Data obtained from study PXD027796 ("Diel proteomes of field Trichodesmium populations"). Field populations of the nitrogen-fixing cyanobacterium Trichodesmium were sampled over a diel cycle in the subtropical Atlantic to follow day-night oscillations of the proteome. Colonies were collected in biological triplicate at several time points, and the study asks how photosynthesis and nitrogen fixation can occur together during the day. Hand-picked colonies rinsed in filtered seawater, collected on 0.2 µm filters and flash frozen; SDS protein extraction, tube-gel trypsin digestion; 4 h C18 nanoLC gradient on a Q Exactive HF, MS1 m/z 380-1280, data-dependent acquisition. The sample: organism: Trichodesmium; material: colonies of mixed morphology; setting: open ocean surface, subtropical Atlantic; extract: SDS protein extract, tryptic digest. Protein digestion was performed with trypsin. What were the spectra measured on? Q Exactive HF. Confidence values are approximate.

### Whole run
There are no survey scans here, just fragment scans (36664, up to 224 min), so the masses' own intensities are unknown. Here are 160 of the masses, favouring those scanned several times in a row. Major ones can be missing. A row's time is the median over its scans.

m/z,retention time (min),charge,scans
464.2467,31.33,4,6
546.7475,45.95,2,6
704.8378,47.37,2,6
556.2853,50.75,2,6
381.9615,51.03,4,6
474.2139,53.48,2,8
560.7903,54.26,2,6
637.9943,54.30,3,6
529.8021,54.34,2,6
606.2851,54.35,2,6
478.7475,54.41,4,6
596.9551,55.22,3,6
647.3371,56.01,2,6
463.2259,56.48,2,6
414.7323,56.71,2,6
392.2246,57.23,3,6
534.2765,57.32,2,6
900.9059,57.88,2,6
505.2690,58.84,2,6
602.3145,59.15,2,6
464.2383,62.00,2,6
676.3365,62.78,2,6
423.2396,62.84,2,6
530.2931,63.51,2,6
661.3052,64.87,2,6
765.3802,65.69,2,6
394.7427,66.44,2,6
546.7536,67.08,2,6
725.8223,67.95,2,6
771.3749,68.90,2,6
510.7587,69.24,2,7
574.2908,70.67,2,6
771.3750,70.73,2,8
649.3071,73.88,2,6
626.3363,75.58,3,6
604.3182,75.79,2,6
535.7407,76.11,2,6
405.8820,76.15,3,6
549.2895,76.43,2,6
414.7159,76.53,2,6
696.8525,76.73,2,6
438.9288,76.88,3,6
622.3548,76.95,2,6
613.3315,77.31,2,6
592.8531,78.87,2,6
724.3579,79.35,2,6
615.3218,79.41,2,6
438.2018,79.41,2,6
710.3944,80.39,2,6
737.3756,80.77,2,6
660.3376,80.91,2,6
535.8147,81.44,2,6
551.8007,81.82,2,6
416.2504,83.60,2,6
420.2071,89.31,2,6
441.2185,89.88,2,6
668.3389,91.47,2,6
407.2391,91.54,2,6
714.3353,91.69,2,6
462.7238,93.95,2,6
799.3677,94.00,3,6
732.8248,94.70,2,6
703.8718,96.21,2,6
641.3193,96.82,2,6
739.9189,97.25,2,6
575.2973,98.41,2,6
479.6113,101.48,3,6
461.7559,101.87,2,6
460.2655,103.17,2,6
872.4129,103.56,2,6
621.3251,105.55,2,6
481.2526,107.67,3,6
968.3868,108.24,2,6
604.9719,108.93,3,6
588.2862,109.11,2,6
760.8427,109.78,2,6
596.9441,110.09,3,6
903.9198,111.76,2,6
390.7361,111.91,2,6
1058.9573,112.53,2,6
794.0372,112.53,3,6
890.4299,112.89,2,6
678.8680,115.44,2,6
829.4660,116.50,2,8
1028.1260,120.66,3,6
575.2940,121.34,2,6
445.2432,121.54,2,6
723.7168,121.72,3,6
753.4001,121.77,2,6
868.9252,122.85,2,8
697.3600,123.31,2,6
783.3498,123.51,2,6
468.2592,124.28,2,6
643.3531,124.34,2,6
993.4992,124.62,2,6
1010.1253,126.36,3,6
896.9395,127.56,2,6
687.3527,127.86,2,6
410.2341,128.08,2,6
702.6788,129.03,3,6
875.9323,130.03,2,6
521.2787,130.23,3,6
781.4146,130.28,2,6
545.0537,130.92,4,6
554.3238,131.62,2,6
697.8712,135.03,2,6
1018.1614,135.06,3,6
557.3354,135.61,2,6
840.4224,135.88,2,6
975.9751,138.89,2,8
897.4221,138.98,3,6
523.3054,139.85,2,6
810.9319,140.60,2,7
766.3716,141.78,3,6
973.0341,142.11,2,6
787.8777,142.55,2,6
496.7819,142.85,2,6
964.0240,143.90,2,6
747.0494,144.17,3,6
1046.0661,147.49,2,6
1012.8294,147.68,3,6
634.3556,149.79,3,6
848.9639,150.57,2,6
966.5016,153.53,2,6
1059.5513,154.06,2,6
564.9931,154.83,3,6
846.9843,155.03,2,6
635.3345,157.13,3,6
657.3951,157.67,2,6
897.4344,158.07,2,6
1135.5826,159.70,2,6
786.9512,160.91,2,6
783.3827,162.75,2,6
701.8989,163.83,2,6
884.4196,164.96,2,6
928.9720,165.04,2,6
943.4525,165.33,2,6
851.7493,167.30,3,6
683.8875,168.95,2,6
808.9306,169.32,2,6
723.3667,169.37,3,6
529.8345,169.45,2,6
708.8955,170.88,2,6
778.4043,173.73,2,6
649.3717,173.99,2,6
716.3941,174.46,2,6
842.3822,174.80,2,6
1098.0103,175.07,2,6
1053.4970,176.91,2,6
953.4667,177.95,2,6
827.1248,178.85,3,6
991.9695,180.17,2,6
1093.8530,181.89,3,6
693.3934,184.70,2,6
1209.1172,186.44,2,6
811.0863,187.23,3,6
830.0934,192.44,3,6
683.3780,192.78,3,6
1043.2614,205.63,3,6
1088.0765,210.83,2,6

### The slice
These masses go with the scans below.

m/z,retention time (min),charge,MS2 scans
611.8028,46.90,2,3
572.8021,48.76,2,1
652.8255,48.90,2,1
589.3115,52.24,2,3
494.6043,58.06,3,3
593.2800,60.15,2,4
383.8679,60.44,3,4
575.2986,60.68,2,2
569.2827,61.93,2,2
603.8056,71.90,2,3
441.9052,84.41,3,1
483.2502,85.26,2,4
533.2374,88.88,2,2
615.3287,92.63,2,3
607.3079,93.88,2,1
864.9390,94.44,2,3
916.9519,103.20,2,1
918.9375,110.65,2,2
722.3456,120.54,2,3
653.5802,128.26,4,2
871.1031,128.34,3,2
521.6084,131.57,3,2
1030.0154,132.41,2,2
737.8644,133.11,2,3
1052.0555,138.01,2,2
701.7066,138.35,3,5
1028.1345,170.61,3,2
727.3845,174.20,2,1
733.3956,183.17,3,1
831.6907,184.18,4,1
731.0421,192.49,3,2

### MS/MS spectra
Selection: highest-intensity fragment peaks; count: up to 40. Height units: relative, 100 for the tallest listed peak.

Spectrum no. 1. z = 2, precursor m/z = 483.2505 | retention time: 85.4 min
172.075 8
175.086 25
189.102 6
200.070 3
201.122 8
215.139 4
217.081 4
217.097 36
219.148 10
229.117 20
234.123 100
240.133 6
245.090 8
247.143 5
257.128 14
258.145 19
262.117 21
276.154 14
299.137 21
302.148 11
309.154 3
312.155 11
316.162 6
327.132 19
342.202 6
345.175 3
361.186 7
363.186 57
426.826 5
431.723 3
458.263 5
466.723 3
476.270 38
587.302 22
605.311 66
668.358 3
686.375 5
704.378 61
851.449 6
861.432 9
What each peak is:
mz,ion
276.154,y2 +EK
363.186,y3 +S
476.270,y4 +L
605.311,y5 +E
704.378,y6 +V
851.449,y7 +F
262.117,b2 +NF
361.186,b3 +V
258.145,y2-H2O
345.175,y3-H2O
458.263,y4-H2O
587.302,y5-H2O
686.375,y6-H2O
245.090,b2-NH3
234.123,a2
201.122,internal LS
217.081,internal SE
219.148,internal FV-CO
229.117,internal VE
247.143,internal FV
342.202,internal VEL
Interpretation: NFVELSEK - almost certain

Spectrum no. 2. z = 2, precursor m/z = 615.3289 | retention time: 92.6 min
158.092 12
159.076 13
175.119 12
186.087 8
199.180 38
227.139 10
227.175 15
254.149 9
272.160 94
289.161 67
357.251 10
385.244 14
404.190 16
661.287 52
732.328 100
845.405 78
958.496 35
What each peak is:
mz,ion
175.119,y1 +R
289.161,y2 +N
404.190,y3 +D
661.287,y6 +AAD
732.328,y7 +A
845.405,y8 +L
958.496,y9 +I
159.076,b2 +SA
272.160,b3 +I
385.244,b4 +I
158.092,y1-NH3
254.149,b3-H2O
357.251,a4
199.180,internal II-CO
227.175,internal II
Interpretation: SAIILAAADDNR - almost certain

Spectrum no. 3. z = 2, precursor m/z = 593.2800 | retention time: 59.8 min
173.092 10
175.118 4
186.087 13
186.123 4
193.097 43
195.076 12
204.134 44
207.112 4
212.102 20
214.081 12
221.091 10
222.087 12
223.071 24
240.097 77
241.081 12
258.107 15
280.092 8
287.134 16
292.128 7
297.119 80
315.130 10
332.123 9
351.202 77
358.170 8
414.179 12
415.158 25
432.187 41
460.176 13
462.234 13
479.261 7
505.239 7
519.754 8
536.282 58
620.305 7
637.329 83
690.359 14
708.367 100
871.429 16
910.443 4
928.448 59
What each peak is:
mz,ion
204.134,y2 +GK
351.202,y3 +F
479.261,y4 +Q
536.282,y5 +G
637.329,y6 +T
708.367,y7 +A
871.429,y8 +Y
928.448,y9 +G
258.107,b2 +EQ
315.130,b3 +G
186.123,y2-H2O
462.234,y4-NH3
620.305,y6-NH3
690.359,y7-H2O
910.443,y9-H2O
519.754,y10-H2O++
240.097,b2-H2O
241.081,b2-NH3
297.119,b3-H2O
287.134,a3
173.092,internal AT
186.087,internal QG
193.097,internal GY-CO
221.091,internal GY
292.128,internal GYA
358.170,internal ATGQ
Interpretation: EQGYATGQFGK - almost certain

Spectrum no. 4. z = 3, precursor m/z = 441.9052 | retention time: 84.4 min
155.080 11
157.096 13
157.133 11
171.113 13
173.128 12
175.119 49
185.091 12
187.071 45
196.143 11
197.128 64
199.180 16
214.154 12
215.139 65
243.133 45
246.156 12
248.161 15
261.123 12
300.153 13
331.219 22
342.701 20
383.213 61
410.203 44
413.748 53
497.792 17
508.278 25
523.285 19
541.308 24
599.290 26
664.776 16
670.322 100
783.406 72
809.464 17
What each peak is:
mz,ion
175.119,y1 +R
246.156,y2 +A
383.213,y3 +H
599.290,y5 +TD
300.153,y5++
670.322,y6 +A
783.406,y7 +L
541.308,b5
410.203,b4-H2O
523.285,b5-H2O
214.154,a2
171.113,internal LG
187.071,internal GE
215.139,internal EI-CO
243.133,internal EI
Interpretation: QLGEILATDHAR - almost certain

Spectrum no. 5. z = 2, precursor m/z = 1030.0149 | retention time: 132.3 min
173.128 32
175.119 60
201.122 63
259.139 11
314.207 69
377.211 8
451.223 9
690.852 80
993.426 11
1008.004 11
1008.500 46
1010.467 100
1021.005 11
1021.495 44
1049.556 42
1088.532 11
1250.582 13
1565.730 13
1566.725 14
What each peak is: none made
Interpretation: unknown

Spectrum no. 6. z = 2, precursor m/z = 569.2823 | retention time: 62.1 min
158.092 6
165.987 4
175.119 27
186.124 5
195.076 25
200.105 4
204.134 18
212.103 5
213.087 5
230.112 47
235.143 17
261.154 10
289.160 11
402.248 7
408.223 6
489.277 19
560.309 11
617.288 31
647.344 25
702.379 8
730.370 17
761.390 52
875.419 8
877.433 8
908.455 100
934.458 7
What each peak is:
mz,ion
175.119,y1 +R
289.160,y2 +N
402.248,y3 +L
489.277,y4 +S
560.309,y5 +A
647.344,y6 +S
761.390,y7 +N
908.455,y8 +F
230.112,b2 +TQ
158.092,y1-NH3
212.103,b2-H2O
213.087,b2-NH3
Interpretation: TQFNSASLNR - highly likely

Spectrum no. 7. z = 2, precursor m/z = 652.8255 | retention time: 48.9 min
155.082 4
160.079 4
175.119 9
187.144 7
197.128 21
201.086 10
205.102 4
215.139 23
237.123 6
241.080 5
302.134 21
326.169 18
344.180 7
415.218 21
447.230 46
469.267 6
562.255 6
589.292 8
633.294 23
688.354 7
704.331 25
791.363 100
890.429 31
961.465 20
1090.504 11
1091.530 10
What each peak is:
mz,ion
175.119,y1 +R
447.230,y4 +SQG
562.255,y5 +D
633.294,y6 +A
704.331,y7 +A
791.363,y8 +S
890.429,y9 +V
961.465,y10 +A
1090.504,y11 +E
215.139,b2 +LT
344.180,b3 +E
415.218,b4 +A
197.128,b2-H2O
326.169,b3-H2O
187.144,a2
201.086,internal EA
302.134,internal TEA
Interpretation: LTEAVSAADSQGR - almost certain

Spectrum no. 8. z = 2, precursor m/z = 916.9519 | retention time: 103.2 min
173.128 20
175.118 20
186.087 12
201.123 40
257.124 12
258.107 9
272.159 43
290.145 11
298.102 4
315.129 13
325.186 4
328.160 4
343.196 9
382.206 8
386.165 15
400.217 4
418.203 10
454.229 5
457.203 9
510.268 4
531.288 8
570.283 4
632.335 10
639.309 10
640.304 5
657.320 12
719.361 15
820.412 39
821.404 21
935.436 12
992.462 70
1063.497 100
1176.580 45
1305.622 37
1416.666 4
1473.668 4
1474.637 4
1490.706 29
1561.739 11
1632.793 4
What each peak is:
mz,ion
632.335,y5
719.361,y6 +S
820.412,y7 +T
935.436,y8 +D
992.462,y9 +G
1063.497,y10 +A
1176.580,y11 +I
1305.622,y12 +E
1490.706,y14 +GQ
1561.739,y15 +A
1632.793,y16 +A
201.123,b2 +SL
272.159,b3 +A
343.196,b4 +A
400.217,b5 +G
657.320,b7 +QE
1416.666,y13-NH3
1473.668,y14-NH3
325.186,b4-H2O
382.206,b5-H2O
510.268,b6-H2O
639.309,b7-H2O
640.304,b7-NH3
173.128,a2
186.087,internal GQ
257.124,internal AGQ
258.107,internal QE
315.129,internal GQE
Interpretation: SLAAGQEIAGDTST(fo)LQDK - less likely

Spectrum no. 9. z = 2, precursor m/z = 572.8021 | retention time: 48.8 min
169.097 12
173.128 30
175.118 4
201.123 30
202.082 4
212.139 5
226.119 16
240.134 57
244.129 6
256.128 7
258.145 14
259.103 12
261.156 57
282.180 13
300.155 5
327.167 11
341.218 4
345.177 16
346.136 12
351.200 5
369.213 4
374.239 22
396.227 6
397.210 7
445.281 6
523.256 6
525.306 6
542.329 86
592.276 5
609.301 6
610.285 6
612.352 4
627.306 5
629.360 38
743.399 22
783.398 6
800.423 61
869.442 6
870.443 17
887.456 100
What each peak is:
mz,ion
261.156,y2 +NK
374.239,y3 +L
445.281,y4 +A
542.329,y5 +P
629.360,y6 +S
743.399,y7 +N
800.423,y8 +G
887.456,y9 +S
258.145,b3 +GSL
345.177,b4 +S
244.129,y2-NH3
525.306,y5-NH3
783.398,y8-NH3
869.442,y9-H2O
240.134,b3-H2O
327.167,b4-H2O
169.097,internal PA
173.128,internal SL-CO
201.123,internal SL
202.082,internal NS
256.128,internal SPA
259.103,internal SGN
282.180,internal PAL
346.136,internal SGNS
369.213,internal SPAL
396.227,internal PALN
Interpretation: GSLSGNSPALNK - almost certain

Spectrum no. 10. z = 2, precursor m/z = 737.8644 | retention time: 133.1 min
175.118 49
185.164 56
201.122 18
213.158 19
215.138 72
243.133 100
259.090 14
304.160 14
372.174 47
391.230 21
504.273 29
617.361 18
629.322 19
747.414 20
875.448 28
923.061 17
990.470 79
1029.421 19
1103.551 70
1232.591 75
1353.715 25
What each peak is:
mz,ion
175.118,y1 +R
304.160,y2 +E
504.273,y4 +SI
617.361,y5 +L
875.448,y7 +EE
990.470,y8 +D
1103.551,y9 +L
1232.591,y10 +E
243.133,b2 +LE
372.174,b3 +E
215.138,a2
201.122,internal LS
259.090,internal EE
Interpretation: LEELDEELSIER - almost certain

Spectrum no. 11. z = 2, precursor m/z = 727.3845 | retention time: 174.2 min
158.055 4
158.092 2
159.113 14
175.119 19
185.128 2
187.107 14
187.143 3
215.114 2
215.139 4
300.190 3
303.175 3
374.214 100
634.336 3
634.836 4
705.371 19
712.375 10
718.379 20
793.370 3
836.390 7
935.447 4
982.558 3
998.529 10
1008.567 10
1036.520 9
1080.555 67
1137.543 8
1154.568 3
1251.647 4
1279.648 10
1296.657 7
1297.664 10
What each peak is:
mz,ion
175.119,y1 +R
303.175,y3 +AG
374.214,y4 +A
1154.568,y12
634.336,y13++ +I
187.107,b2 +SV
300.190,b3 +I
1080.555,b11
1279.648,b14 +AAG
158.092,y1-NH3
215.114,y2-NH3
836.390,y9-NH3
935.447,y10-NH3
1137.543,y12-NH3
159.113,a2
1251.647,a14
718.379,precursor-H2O++
187.143,internal IT-CO
215.139,internal IT
634.836,y13++ M+1
Interpretation: SVITTVISAADAAGR with a sodium ion in place of a proton (+21.982 Da) (unlocalised) - about even

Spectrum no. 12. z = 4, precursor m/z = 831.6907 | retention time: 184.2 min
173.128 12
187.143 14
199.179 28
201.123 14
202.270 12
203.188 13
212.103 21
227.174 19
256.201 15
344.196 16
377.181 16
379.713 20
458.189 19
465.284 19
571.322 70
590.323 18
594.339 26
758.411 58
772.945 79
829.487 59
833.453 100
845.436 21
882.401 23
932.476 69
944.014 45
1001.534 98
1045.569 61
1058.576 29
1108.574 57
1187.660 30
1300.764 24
What each peak is:
mz,ion
590.323,y5
758.411,y7 +PA
379.713,y7++
845.436,y8 +S
932.476,y9 +S
1045.569,y10 +L
1187.660,y11 +K(me)
594.339,y11++
1300.764,y12 +I
772.945,y14++ +ML
829.487,y15++ +I
944.014,y17++ +ND
1001.534,y18++ +D
227.174,b2 +II
465.284,b4 +TH
1108.574,b10
199.179,a2
173.128,internal LS-CO
201.123,internal LS
212.103,internal PN
256.201,internal IK(me)
458.189,internal LDND
Interpretation: IITHPNFNGNTLDNDIMLIK(me)LSSPATLNSR - about even

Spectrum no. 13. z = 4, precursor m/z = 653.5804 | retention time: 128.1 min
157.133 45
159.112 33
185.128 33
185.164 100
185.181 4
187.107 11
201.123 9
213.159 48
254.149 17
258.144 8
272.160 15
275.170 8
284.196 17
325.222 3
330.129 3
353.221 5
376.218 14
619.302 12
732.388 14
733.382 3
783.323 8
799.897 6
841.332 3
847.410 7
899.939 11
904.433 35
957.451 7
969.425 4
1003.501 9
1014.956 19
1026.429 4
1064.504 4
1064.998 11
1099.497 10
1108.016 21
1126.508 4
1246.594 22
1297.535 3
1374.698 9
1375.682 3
What each peak is:
mz,ion
275.170,y2 +QK
376.218,y3 +T
619.302,y5 +NE
732.388,y6 +I
847.410,y7 +D
904.433,y8 +G
1003.501,y9 +V
1246.594,y11 +GW
1374.698,y12 +K
799.897,y14++ +SH
899.939,y16++ +AE
957.451,y17++ +D
1014.956,y18++ +D
1064.504,y19++ +V
1108.016,y20++ +S
213.159,b2 +VI
284.196,b3 +A
258.144,y2-NH3
1099.497,y20-NH3++
185.164,a2
157.133,internal IA-CO
159.112,internal SV-CO
185.128,internal IA
187.107,internal SV
201.123,internal LS
254.149,internal ALS-H2O
272.160,internal ALS
330.129,internal VDD
Interpretation: VIALSVDDAESHKGWVGDINETQK - almost certain

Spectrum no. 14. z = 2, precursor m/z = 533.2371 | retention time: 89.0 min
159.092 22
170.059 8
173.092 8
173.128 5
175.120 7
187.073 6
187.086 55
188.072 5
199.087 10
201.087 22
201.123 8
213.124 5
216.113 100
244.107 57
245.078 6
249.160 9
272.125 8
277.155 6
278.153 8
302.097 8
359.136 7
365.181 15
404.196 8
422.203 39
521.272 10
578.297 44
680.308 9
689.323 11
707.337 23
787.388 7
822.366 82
What each peak is:
mz,ion
278.153,y2 +MK
365.181,y3 +S
422.203,y4 +G
521.272,y5 +V
578.297,y6 +G
707.337,y7 +E
822.366,y8 +D
244.107,b2 +GW
359.136,b3 +D
404.196,y4-H2O
689.323,y7-H2O
216.113,a2
245.078,internal DE
302.097,internal DEG
159.092,immonium W
Interpretation: GWDEGVGSMK - almost certain

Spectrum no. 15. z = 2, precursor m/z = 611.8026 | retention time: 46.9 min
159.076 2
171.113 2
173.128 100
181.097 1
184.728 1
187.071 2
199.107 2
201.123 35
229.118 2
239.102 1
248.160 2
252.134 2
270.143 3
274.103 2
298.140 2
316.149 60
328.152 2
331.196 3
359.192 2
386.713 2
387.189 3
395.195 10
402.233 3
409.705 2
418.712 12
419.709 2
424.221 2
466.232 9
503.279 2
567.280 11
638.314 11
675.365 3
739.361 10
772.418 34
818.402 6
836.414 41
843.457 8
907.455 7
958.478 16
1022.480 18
What each peak is:
mz,ion
248.160,y2 +TK
395.195,y3 +M(ox)
466.232,y4 +A
567.280,y5 +T
638.314,y6 +A
739.361,y7 +T
836.414,y8 +P
418.712,y8++
907.455,y9 +A
1022.480,y10 +D
201.123,b2 +SI
316.149,b3 +D
387.189,b4 +A
331.196,y3-CH4SO
402.233,y4-CH4SO
503.279,y5-CH4SO
675.365,y7-CH4SO
772.418,y8-CH4SO
818.402,y8-H2O
386.713,y8-CH4SO++
409.705,y8-H2O++
843.457,y9-CH4SO
958.478,y10-CH4SO
298.140,b3-H2O
173.128,a2
359.192,a4
159.076,internal DA-CO
171.113,internal PT-CO
181.097,internal PT-H2O
187.071,internal DA
199.107,internal PT
229.118,internal ID
252.134,internal APT-H2O
270.143,internal APT
Interpretation: SIDAPTATAM(ox)TK - almost certain

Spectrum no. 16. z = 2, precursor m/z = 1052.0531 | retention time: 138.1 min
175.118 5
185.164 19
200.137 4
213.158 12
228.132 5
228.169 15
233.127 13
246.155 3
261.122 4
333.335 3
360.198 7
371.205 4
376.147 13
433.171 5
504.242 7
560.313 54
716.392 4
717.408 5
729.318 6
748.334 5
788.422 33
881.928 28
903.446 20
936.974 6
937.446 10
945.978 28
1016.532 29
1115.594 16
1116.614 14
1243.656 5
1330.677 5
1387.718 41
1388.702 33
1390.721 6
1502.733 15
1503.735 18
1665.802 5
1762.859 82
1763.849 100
What each peak is:
mz,ion
175.118,y1 +R
246.155,y2 +A
360.198,y3 +N
560.313,y5 +SI
788.422,y7 +LD
903.446,y8 +D
1016.532,y9 +L
1115.594,y10 +V
1243.656,y11 +Q
1330.677,y12 +S
1387.718,y13 +G
1502.733,y14 +D
1665.802,y15 +Y
1762.859,y16 +P
881.928,y16++
945.978,y17++ +K
213.158,b2 +IV
716.392,b6
936.974,y17-H2O++
185.164,a2
200.137,internal QV-CO
228.132,internal QV
228.169,internal VK
233.127,internal PY-CO
261.122,internal PY
376.147,internal PYD
433.171,internal PYDG
504.242,internal KPYD
1503.735,y14 M+1
1763.849,y16 M+1
Interpretation: IVKPYDGSQVLDLDSINAR - almost certain

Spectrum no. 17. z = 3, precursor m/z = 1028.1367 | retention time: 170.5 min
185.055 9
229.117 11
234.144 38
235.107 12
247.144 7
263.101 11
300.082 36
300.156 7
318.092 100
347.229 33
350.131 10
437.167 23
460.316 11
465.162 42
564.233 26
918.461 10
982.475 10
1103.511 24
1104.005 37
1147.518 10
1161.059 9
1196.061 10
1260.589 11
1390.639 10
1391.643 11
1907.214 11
What each peak is: none made
Interpretation: unknown

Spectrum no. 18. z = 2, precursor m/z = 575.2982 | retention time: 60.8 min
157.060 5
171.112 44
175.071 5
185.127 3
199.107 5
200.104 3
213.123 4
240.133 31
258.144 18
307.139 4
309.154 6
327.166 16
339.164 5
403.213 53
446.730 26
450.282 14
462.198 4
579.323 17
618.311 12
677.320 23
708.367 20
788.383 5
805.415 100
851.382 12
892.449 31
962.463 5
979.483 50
What each peak is:
mz,ion
450.282,y3 +FRK
579.323,y4 +E
708.367,y5 +E
805.415,y6 +P
403.213,y6++
892.449,y7 +S
446.730,y7++
979.483,y8 +S
171.112,b2 +GL
258.144,b3 +S
962.463,y8-NH3
240.133,b3-H2O
327.166,b4-H2O
157.060,internal SS-H2O
175.071,internal SS
Interpretation: GLSSPEEFRK - almost certain

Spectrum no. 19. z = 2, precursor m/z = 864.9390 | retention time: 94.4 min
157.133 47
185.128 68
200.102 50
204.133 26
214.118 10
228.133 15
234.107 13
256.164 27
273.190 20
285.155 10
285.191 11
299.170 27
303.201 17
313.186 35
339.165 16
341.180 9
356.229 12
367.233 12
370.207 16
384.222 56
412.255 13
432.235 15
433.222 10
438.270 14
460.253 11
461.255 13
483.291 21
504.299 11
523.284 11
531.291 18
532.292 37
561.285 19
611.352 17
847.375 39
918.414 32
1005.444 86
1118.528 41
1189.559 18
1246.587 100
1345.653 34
What each peak is:
mz,ion
204.133,y2 +GK
303.201,y3 +V
561.285,y5 +EE
847.375,y8 +GND
918.414,y9 +A
1005.444,y10 +S
1118.528,y11 +I
1189.559,y12 +A
1246.587,y13 +G
1345.653,y14 +V
185.128,b2 +AI
256.164,b3 +A
384.222,b4 +Q
483.291,b5 +V
611.352,b7 +GA
285.191,y3-H2O
523.284,b6-NH3
157.133,a2
356.229,a4
200.102,internal AQ
228.133,internal QV
285.155,internal QVG
299.170,internal AQV
313.186,internal IAQ
412.255,internal IAQV
Interpretation: AIAQVGAISAGNDEEVGK - almost certain

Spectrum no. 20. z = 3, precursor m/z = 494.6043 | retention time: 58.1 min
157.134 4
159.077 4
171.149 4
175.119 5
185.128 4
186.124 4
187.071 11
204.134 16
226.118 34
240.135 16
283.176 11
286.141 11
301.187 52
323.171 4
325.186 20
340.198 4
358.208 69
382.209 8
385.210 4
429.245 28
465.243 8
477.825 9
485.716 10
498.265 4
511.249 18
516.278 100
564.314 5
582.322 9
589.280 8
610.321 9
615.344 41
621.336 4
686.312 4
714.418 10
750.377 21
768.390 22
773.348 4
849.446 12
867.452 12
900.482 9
What each peak is:
mz,ion
204.134,y2 +GK
301.187,y3 +P
358.208,y4 +G
429.245,y5 +A
516.278,y6 +S
615.344,y7 +V
714.418,y8 +V
900.482,y10 +GE
564.314,y12++ +QV
582.322,b5
768.390,b7 +GE
867.452,b8 +V
186.124,y2-H2O
283.176,y3-H2O
340.198,y4-H2O
498.265,y6-H2O
240.135,b2-H2O
465.243,b4-H2O
621.336,b6-H2O
750.377,b7-H2O
849.446,b8-H2O
159.077,internal SA
187.071,internal GE
226.118,internal PQ
286.141,internal VGE
325.186,internal PQV
382.209,internal PQVG
385.210,internal VGEV
511.249,internal PQVGE
610.321,internal PQVGEV
Interpretation: EKPQVGEVVSAGPGK - almost certain

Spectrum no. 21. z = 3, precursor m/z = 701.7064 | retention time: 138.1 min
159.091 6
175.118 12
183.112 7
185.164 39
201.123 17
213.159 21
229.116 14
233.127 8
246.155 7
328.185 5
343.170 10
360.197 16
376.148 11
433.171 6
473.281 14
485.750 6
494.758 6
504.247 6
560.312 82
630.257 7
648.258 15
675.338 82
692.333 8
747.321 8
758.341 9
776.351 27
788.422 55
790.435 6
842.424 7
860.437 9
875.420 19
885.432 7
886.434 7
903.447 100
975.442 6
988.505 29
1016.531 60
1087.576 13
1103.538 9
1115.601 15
Same neutral mass as scan 16, at another charge and at about the same time. Recurring here: scan 16's y1, y2, y3, y5, y7, y8, y9 and y10.
What each peak is:
mz,ion
175.118,y1 +R
246.155,y2 +A
360.197,y3 +N
473.281,y4 +I
560.312,y5 +S
675.338,y6 +D
788.422,y7 +L
903.447,y8 +D
1016.531,y9 +L
1115.601,y10 +V
213.159,b2 +IV
988.505,b9
494.758,b9++
1087.576,b10 +V
343.170,y3-NH3
885.432,y8-H2O
485.750,b9-H2O++
185.164,a2
183.112,internal SI-H2O
201.123,internal SI
229.116,internal LD
328.185,internal VLD
376.148,internal PYD
433.171,internal PYDG
504.247,internal KPYD
648.258,internal PYDGSQ
886.434,y8-H2O M+1
Interpretation: IVKPYDGSQVLDLDSINAR - almost certain

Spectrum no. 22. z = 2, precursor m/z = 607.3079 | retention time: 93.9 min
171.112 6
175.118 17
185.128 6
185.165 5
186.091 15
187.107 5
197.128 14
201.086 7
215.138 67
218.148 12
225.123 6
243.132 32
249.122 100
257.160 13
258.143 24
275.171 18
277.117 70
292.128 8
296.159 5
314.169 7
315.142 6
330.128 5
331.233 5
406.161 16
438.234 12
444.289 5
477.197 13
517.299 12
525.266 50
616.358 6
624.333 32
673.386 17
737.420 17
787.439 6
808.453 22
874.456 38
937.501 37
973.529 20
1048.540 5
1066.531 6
What each peak is:
mz,ion
275.171,y2 +QK
438.234,y3 +Y
525.266,y4 +S
624.333,y5 +V
737.420,y6 +I
808.453,y7 +A
937.501,y8 +E
1066.531,y9 +E
277.117,b2 +FE
406.161,b3 +E
477.197,b4 +A
257.160,y2-H2O
258.143,y2-NH3
1048.540,y9-H2O
249.122,a2
185.128,internal AI
187.107,internal VS
201.086,internal EA
292.128,internal YQ
296.159,internal EAI-H2O
314.169,internal EAI
330.128,internal EEA
Interpretation: FEEAIVSYQK - almost certain

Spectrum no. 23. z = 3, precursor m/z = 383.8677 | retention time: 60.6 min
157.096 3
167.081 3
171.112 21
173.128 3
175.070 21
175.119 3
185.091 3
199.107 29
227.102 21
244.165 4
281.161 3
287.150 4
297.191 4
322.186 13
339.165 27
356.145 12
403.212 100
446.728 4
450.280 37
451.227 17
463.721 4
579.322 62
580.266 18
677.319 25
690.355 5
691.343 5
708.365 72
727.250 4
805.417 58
Same neutral mass as scan 18, at another charge and at about the same time. Recurring here: that scan's b2, y3, y4, y5, y6, y6++ and y7++.
What each peak is:
mz,ion
450.280,y3 +FRK
579.322,y4 +E
708.365,y5 +E
805.417,y6 +P
403.212,y6++
446.728,y7++ +S
171.112,b2 +GL
281.161,y4-H2O++
690.355,y5-H2O
691.343,y5-NH3
157.096,internal SP-CO
167.081,internal SP-H2O
175.070,internal SS
185.091,internal SP
199.107,internal PE-CO
227.102,internal PE
356.145,internal PEE
Interpretation: GLSSPEEFRK - almost certain

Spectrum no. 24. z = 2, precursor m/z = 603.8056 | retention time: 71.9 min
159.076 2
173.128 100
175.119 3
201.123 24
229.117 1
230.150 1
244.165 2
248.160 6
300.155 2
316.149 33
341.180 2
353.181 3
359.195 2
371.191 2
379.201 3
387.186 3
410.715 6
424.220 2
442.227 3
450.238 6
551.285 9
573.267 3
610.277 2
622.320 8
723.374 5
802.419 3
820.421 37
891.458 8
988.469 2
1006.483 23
Relative to scan 15, this peptide measures about 15.99 Da lighter. Shared peaks include scan 15's b2, b3, b4 and y2. Moved by the same mass: that scan's y3 to 379.201, y4 to 450.238, y5 to 551.285, y6 to 622.320, y7 to 723.374.
What each peak is:
mz,ion
248.160,y2 +TK
379.201,y3 +M
450.238,y4 +A
551.285,y5 +T
622.320,y6 +A
723.374,y7 +T
820.421,y8 +P
410.715,y8++
891.458,y9 +A
1006.483,y10 +D
201.123,b2 +SI
316.149,b3 +D
387.186,b4 +A
230.150,y2-H2O
353.181,y7-H2O++
802.419,y8-H2O
988.469,y10-H2O
173.128,a2
359.195,a4
229.117,internal ID
300.155,internal IDA
341.180,internal APTA
371.191,internal PTAT
442.227,internal PTATA
573.267,internal PTATAM
Interpretation: SIDAPTATAMTK - almost certain

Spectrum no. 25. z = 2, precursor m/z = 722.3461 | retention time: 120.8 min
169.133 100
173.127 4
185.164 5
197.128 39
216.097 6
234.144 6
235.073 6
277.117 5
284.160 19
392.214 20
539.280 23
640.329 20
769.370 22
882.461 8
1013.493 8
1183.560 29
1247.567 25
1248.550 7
What each peak is:
mz,ion
234.144,y2 +SK
392.214,y4 +GT
539.280,y5 +F
640.329,y6 +T
769.370,y7 +E
882.461,y8 +I
1013.493,y9 +M
1247.567,y11 +SM(ox)
197.128,b2 +PV
284.160,b3 +S
1183.560,y11-CH4SO
169.133,a2
235.073,internal SM(ox)
Interpretation: PVSM(ox)MIETFGTSK - highly likely; or PVSMM(ox)IETFGTSK - less likely
Too few site-determining ions to place the modification firmly.

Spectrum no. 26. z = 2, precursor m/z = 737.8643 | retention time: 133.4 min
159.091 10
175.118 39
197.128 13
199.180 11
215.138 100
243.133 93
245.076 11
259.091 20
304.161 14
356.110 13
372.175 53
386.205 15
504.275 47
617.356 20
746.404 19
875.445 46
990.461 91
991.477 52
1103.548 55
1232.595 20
The same precursor as scan 10 and at about the same time. Recurring here: scan 10's y1, y2, y4, y5, y7, y8, y9 and y10.
What each peak is:
mz,ion
175.118,y1 +R
304.161,y2 +E
504.275,y4 +SI
617.356,y5 +L
746.404,y6 +E
875.445,y7 +E
990.461,y8 +D
1103.548,y9 +L
1232.595,y10 +E
243.133,b2 +LE
372.175,b3 +E
215.138,a2
245.076,internal DE
259.091,internal EE
Interpretation: LEELDEELSIER - almost certain

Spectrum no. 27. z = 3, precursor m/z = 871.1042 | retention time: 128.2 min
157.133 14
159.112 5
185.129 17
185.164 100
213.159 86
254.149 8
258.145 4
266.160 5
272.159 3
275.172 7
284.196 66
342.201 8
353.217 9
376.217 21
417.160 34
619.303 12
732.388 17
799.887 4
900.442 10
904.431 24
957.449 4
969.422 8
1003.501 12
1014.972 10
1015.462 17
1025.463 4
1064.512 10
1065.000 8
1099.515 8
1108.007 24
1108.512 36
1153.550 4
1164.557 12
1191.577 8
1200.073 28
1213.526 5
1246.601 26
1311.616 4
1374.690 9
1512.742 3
The same neutral mass as scan 13, at another charge and at about the same time. Shared peaks include that scan's y9, y11, y12, y14++, y17++, y18++, y19++ and y20++.
What each peak is:
mz,ion
275.172,y2 +QK
376.217,y3 +T
619.303,y5 +NE
732.388,y6 +I
904.431,y8 +GD
1003.501,y9 +V
1246.601,y11 +GW
1374.690,y12 +K
799.887,y14++ +SH
957.449,y17++ +DAE
1014.972,y18++ +D
1064.512,y19++ +V
1108.007,y20++ +S
1164.557,y21++ +L
1200.073,y22++ +A
213.159,b2 +VI
284.196,b3 +A
258.145,y2-NH3
1099.515,y20-NH3++
1191.577,y22-NH3++
185.164,a2
157.133,internal IA-CO
185.129,internal IA
254.149,internal ALS-H2O
266.160,internal HK
272.159,internal ALS
417.160,internal SVDD
1108.512,y20++ M+1
Interpretation: VIALSVDDAESHKGWVGDINETQK - almost certain

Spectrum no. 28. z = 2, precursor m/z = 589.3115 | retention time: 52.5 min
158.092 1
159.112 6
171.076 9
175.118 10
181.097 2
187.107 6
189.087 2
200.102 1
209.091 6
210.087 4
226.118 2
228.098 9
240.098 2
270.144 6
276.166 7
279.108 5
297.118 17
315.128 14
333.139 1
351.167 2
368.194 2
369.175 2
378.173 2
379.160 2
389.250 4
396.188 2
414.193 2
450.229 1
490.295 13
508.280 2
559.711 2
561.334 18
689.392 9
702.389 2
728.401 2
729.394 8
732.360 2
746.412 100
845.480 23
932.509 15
What each peak is:
mz,ion
175.118,y1 +R
276.166,y2 +T
389.250,y3 +L
490.295,y4 +T
561.334,y5 +A
689.392,y6 +Q
746.412,y7 +G
845.480,y8 +V
932.509,y9 +S
333.139,b4
158.092,y1-NH3
728.401,y7-H2O
508.280,y10-H2O++
228.098,b3-H2O
315.128,b4-H2O
414.193,b5-H2O
159.112,internal SV-CO
171.076,internal ST-H2O
187.107,internal SV
189.087,internal ST
200.102,internal QA
Interpretation: GSTSVGQATLTR - almost certain

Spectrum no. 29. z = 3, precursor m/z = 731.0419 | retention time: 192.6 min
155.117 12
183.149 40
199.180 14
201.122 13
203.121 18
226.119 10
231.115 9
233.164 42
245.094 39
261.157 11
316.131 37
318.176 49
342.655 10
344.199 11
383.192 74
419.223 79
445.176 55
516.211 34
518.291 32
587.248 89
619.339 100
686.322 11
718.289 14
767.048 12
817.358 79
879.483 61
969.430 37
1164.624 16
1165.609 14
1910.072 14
What each peak is:
mz,ion
261.157,y2 +NK
318.176,y3 +G
419.223,y4 +T
518.291,y5 +V
619.339,y6 +T
879.483,y8 +FI
1164.624,y11 +GDL
231.115,b2 +VM
817.358,b8
203.121,a2
201.122,internal TV
245.094,internal PM(ox)
316.131,internal PM(ox)A
383.192,internal PLGD
445.176,internal PM(ox)AE
516.211,internal PM(ox)AEA
587.248,internal PM(ox)AEAA
Interpretation: VMPM(ox)AEAAPLGDLFITVTGNK - more likely than not; or VM(ox)PMAEAAPLGDLFITVTGNK - less likely
Too few site-determining ions to place the modification firmly.

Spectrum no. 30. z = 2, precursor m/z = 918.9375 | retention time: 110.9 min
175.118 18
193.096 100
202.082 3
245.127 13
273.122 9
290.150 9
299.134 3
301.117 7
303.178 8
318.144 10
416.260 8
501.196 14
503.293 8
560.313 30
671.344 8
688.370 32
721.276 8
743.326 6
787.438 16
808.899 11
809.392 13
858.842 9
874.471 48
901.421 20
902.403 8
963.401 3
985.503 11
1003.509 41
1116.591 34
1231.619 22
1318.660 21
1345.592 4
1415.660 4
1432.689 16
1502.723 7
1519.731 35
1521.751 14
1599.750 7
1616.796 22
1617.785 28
What each peak is: none made
Interpretation: unknown

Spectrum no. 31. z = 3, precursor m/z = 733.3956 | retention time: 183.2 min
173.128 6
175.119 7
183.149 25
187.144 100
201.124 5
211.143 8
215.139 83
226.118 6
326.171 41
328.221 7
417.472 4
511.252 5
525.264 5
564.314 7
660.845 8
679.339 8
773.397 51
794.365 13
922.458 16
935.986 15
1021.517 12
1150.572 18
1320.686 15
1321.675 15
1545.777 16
What each peak is:
mz,ion
175.119,y1 +R
564.314,y4 +EIF
679.339,y5 +D
794.365,y6 +D
922.458,y7 +K
1021.517,y8 +V
1150.572,y9 +E
1320.686,y11 +GL
660.845,y11++
1545.777,y13 +PQ
773.397,y13++
935.986,y16++ +PLD
215.139,b2 +TL
328.221,b3 +L
187.144,a2
183.149,internal LP-CO
211.143,internal LP
226.118,internal PQ
326.171,internal PLD
525.264,internal PQGLE
Interpretation: TLLPLDPQGLEVKDDEIFR - almost certain

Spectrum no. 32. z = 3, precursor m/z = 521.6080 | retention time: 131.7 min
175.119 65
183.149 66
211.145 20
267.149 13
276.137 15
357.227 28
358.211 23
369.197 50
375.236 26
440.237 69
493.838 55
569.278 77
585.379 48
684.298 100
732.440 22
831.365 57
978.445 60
What each peak is:
mz,ion
175.119,y1 +R
369.197,y3 +GH
440.237,y4 +A
569.278,y5 +E
684.298,y6 +D
831.365,y7 +F
978.445,y8 +F
375.236,b3 +KFV
585.379,b5 +PI
732.440,b6 +F
276.137,y5-H2O++
357.227,b3-H2O
358.211,b3-NH3
183.149,internal PI-CO
211.145,internal PI
Interpretation: KFVPIFFDEAGHR - almost certain

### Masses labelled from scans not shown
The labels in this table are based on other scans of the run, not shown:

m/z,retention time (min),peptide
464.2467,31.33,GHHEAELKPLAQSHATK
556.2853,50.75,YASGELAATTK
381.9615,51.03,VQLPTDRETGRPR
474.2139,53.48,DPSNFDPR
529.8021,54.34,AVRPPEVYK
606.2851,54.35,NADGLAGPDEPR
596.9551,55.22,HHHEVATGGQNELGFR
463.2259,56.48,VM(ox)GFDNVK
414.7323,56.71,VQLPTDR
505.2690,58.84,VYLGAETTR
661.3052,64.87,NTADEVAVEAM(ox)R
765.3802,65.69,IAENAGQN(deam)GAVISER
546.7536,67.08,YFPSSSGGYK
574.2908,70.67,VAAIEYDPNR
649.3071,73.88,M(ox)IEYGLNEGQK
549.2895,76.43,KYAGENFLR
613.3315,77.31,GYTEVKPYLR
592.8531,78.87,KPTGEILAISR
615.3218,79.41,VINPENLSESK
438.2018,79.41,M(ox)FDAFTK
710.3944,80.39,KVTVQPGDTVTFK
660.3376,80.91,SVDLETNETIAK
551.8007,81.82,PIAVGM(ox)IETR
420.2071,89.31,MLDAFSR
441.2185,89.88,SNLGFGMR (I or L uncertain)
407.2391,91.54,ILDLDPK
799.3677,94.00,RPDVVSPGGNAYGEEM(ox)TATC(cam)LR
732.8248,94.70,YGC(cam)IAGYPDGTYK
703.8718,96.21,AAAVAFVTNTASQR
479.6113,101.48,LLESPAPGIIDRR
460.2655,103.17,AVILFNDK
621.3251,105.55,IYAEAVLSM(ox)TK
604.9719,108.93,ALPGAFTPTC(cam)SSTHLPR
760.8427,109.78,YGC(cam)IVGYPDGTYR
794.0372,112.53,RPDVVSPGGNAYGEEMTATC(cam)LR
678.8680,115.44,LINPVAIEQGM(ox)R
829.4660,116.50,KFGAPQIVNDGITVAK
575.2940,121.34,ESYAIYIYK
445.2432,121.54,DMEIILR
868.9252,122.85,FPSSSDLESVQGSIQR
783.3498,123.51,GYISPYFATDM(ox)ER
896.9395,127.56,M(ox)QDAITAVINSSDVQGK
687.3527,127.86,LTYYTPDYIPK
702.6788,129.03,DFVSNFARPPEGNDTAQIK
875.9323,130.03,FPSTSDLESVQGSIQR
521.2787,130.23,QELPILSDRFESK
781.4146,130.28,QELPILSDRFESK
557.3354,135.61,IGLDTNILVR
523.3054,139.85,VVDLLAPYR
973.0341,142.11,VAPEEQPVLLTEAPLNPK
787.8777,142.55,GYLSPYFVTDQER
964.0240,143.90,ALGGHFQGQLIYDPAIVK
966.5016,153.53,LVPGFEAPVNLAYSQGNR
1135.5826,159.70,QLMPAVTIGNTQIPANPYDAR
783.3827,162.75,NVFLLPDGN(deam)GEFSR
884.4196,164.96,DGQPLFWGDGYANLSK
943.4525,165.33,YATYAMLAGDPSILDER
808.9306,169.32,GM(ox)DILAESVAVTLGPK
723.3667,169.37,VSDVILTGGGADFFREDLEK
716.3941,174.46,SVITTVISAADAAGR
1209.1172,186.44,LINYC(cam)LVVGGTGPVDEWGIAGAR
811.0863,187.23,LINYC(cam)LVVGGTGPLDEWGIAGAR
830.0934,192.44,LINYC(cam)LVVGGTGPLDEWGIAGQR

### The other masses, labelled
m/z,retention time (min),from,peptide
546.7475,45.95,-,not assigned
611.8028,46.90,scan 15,SIDAPTATAM(ox)TK
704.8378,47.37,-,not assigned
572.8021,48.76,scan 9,GSLSGNSPALNK
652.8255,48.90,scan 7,LTEAVSAADSQGR
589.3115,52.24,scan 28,GSTSVGQATLTR
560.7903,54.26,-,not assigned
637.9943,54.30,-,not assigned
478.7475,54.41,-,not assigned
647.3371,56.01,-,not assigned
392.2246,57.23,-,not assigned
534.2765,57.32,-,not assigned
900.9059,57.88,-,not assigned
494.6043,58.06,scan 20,EKPQVGEVVSAGPGK
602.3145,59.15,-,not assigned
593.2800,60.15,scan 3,EQGYATGQFGK
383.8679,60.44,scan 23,GLSSPEEFRK
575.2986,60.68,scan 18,GLSSPEEFRK
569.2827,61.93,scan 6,TQFNSASLNR
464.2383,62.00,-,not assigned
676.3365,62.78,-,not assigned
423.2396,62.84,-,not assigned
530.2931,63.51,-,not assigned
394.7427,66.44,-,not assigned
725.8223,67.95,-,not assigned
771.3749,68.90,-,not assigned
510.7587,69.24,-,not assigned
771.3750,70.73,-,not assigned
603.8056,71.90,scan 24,SIDAPTATAMTK
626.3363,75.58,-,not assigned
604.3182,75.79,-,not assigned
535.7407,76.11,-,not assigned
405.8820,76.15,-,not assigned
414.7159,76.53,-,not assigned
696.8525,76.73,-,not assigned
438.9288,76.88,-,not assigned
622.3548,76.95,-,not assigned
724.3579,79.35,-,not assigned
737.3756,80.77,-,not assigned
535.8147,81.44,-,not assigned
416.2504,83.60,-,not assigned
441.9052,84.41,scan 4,QLGEILATDHAR
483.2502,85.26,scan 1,NFVELSEK
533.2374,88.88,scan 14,GWDEGVGSMK
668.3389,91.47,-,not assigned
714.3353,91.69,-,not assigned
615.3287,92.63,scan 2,SAIILAAADDNR
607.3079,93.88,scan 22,FEEAIVSYQK
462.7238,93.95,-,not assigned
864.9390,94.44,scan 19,AIAQVGAISAGNDEEVGK
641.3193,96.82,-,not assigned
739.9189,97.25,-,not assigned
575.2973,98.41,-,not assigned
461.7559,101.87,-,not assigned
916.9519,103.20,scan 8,SLAAGQEIAGDTST(fo)LQDK (only a guess)
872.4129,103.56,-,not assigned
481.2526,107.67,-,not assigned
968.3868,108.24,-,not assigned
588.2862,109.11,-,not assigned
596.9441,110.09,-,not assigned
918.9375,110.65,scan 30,not assigned
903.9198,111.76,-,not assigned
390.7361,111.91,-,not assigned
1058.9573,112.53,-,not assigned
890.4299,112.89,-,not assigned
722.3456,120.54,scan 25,PVSM(ox)MIETFGTSK (site uncertain)
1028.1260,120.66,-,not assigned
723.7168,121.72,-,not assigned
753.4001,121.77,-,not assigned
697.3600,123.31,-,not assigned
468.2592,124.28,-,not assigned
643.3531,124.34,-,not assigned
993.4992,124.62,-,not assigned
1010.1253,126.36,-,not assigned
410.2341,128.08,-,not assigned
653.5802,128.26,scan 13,VIALSVDDAESHKGWVGDINETQK
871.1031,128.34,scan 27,VIALSVDDAESHKGWVGDINETQK
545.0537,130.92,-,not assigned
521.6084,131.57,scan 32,KFVPIFFDEAGHR
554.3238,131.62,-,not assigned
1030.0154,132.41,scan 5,not assigned
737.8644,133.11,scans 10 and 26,LEELDEELSIER
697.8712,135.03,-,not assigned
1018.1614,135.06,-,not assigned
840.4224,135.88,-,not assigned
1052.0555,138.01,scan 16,IVKPYDGSQVLDLDSINAR
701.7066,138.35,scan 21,IVKPYDGSQVLDLDSINAR
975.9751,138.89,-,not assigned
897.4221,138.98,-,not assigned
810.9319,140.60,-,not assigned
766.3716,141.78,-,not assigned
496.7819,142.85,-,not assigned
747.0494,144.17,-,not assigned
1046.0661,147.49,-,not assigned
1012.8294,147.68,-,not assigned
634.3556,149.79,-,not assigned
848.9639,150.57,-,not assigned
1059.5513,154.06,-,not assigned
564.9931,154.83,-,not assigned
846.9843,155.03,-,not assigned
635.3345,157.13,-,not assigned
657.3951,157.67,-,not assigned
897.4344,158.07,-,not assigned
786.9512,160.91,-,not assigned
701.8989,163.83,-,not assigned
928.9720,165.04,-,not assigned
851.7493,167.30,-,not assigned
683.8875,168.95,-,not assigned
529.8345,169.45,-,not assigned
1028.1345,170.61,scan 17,not assigned
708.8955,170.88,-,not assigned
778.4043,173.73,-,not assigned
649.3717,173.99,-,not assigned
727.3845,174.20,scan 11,"SVITTVISAADAAGR and a sodium ion in place of a proton (+21.982 Da), position not fixed by the fragments (only a guess)"
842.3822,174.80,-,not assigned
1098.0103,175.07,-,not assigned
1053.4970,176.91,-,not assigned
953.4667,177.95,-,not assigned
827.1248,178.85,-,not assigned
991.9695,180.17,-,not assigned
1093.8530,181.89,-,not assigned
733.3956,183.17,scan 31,TLLPLDPQGLEVKDDEIFR
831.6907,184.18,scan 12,IITHPNFNGNTLDNDIMLIK(me)LSSPATLNSR (only a guess)
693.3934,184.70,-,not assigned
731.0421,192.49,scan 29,VMPM(ox)AEAAPLGDLFITVTGNK (site uncertain)
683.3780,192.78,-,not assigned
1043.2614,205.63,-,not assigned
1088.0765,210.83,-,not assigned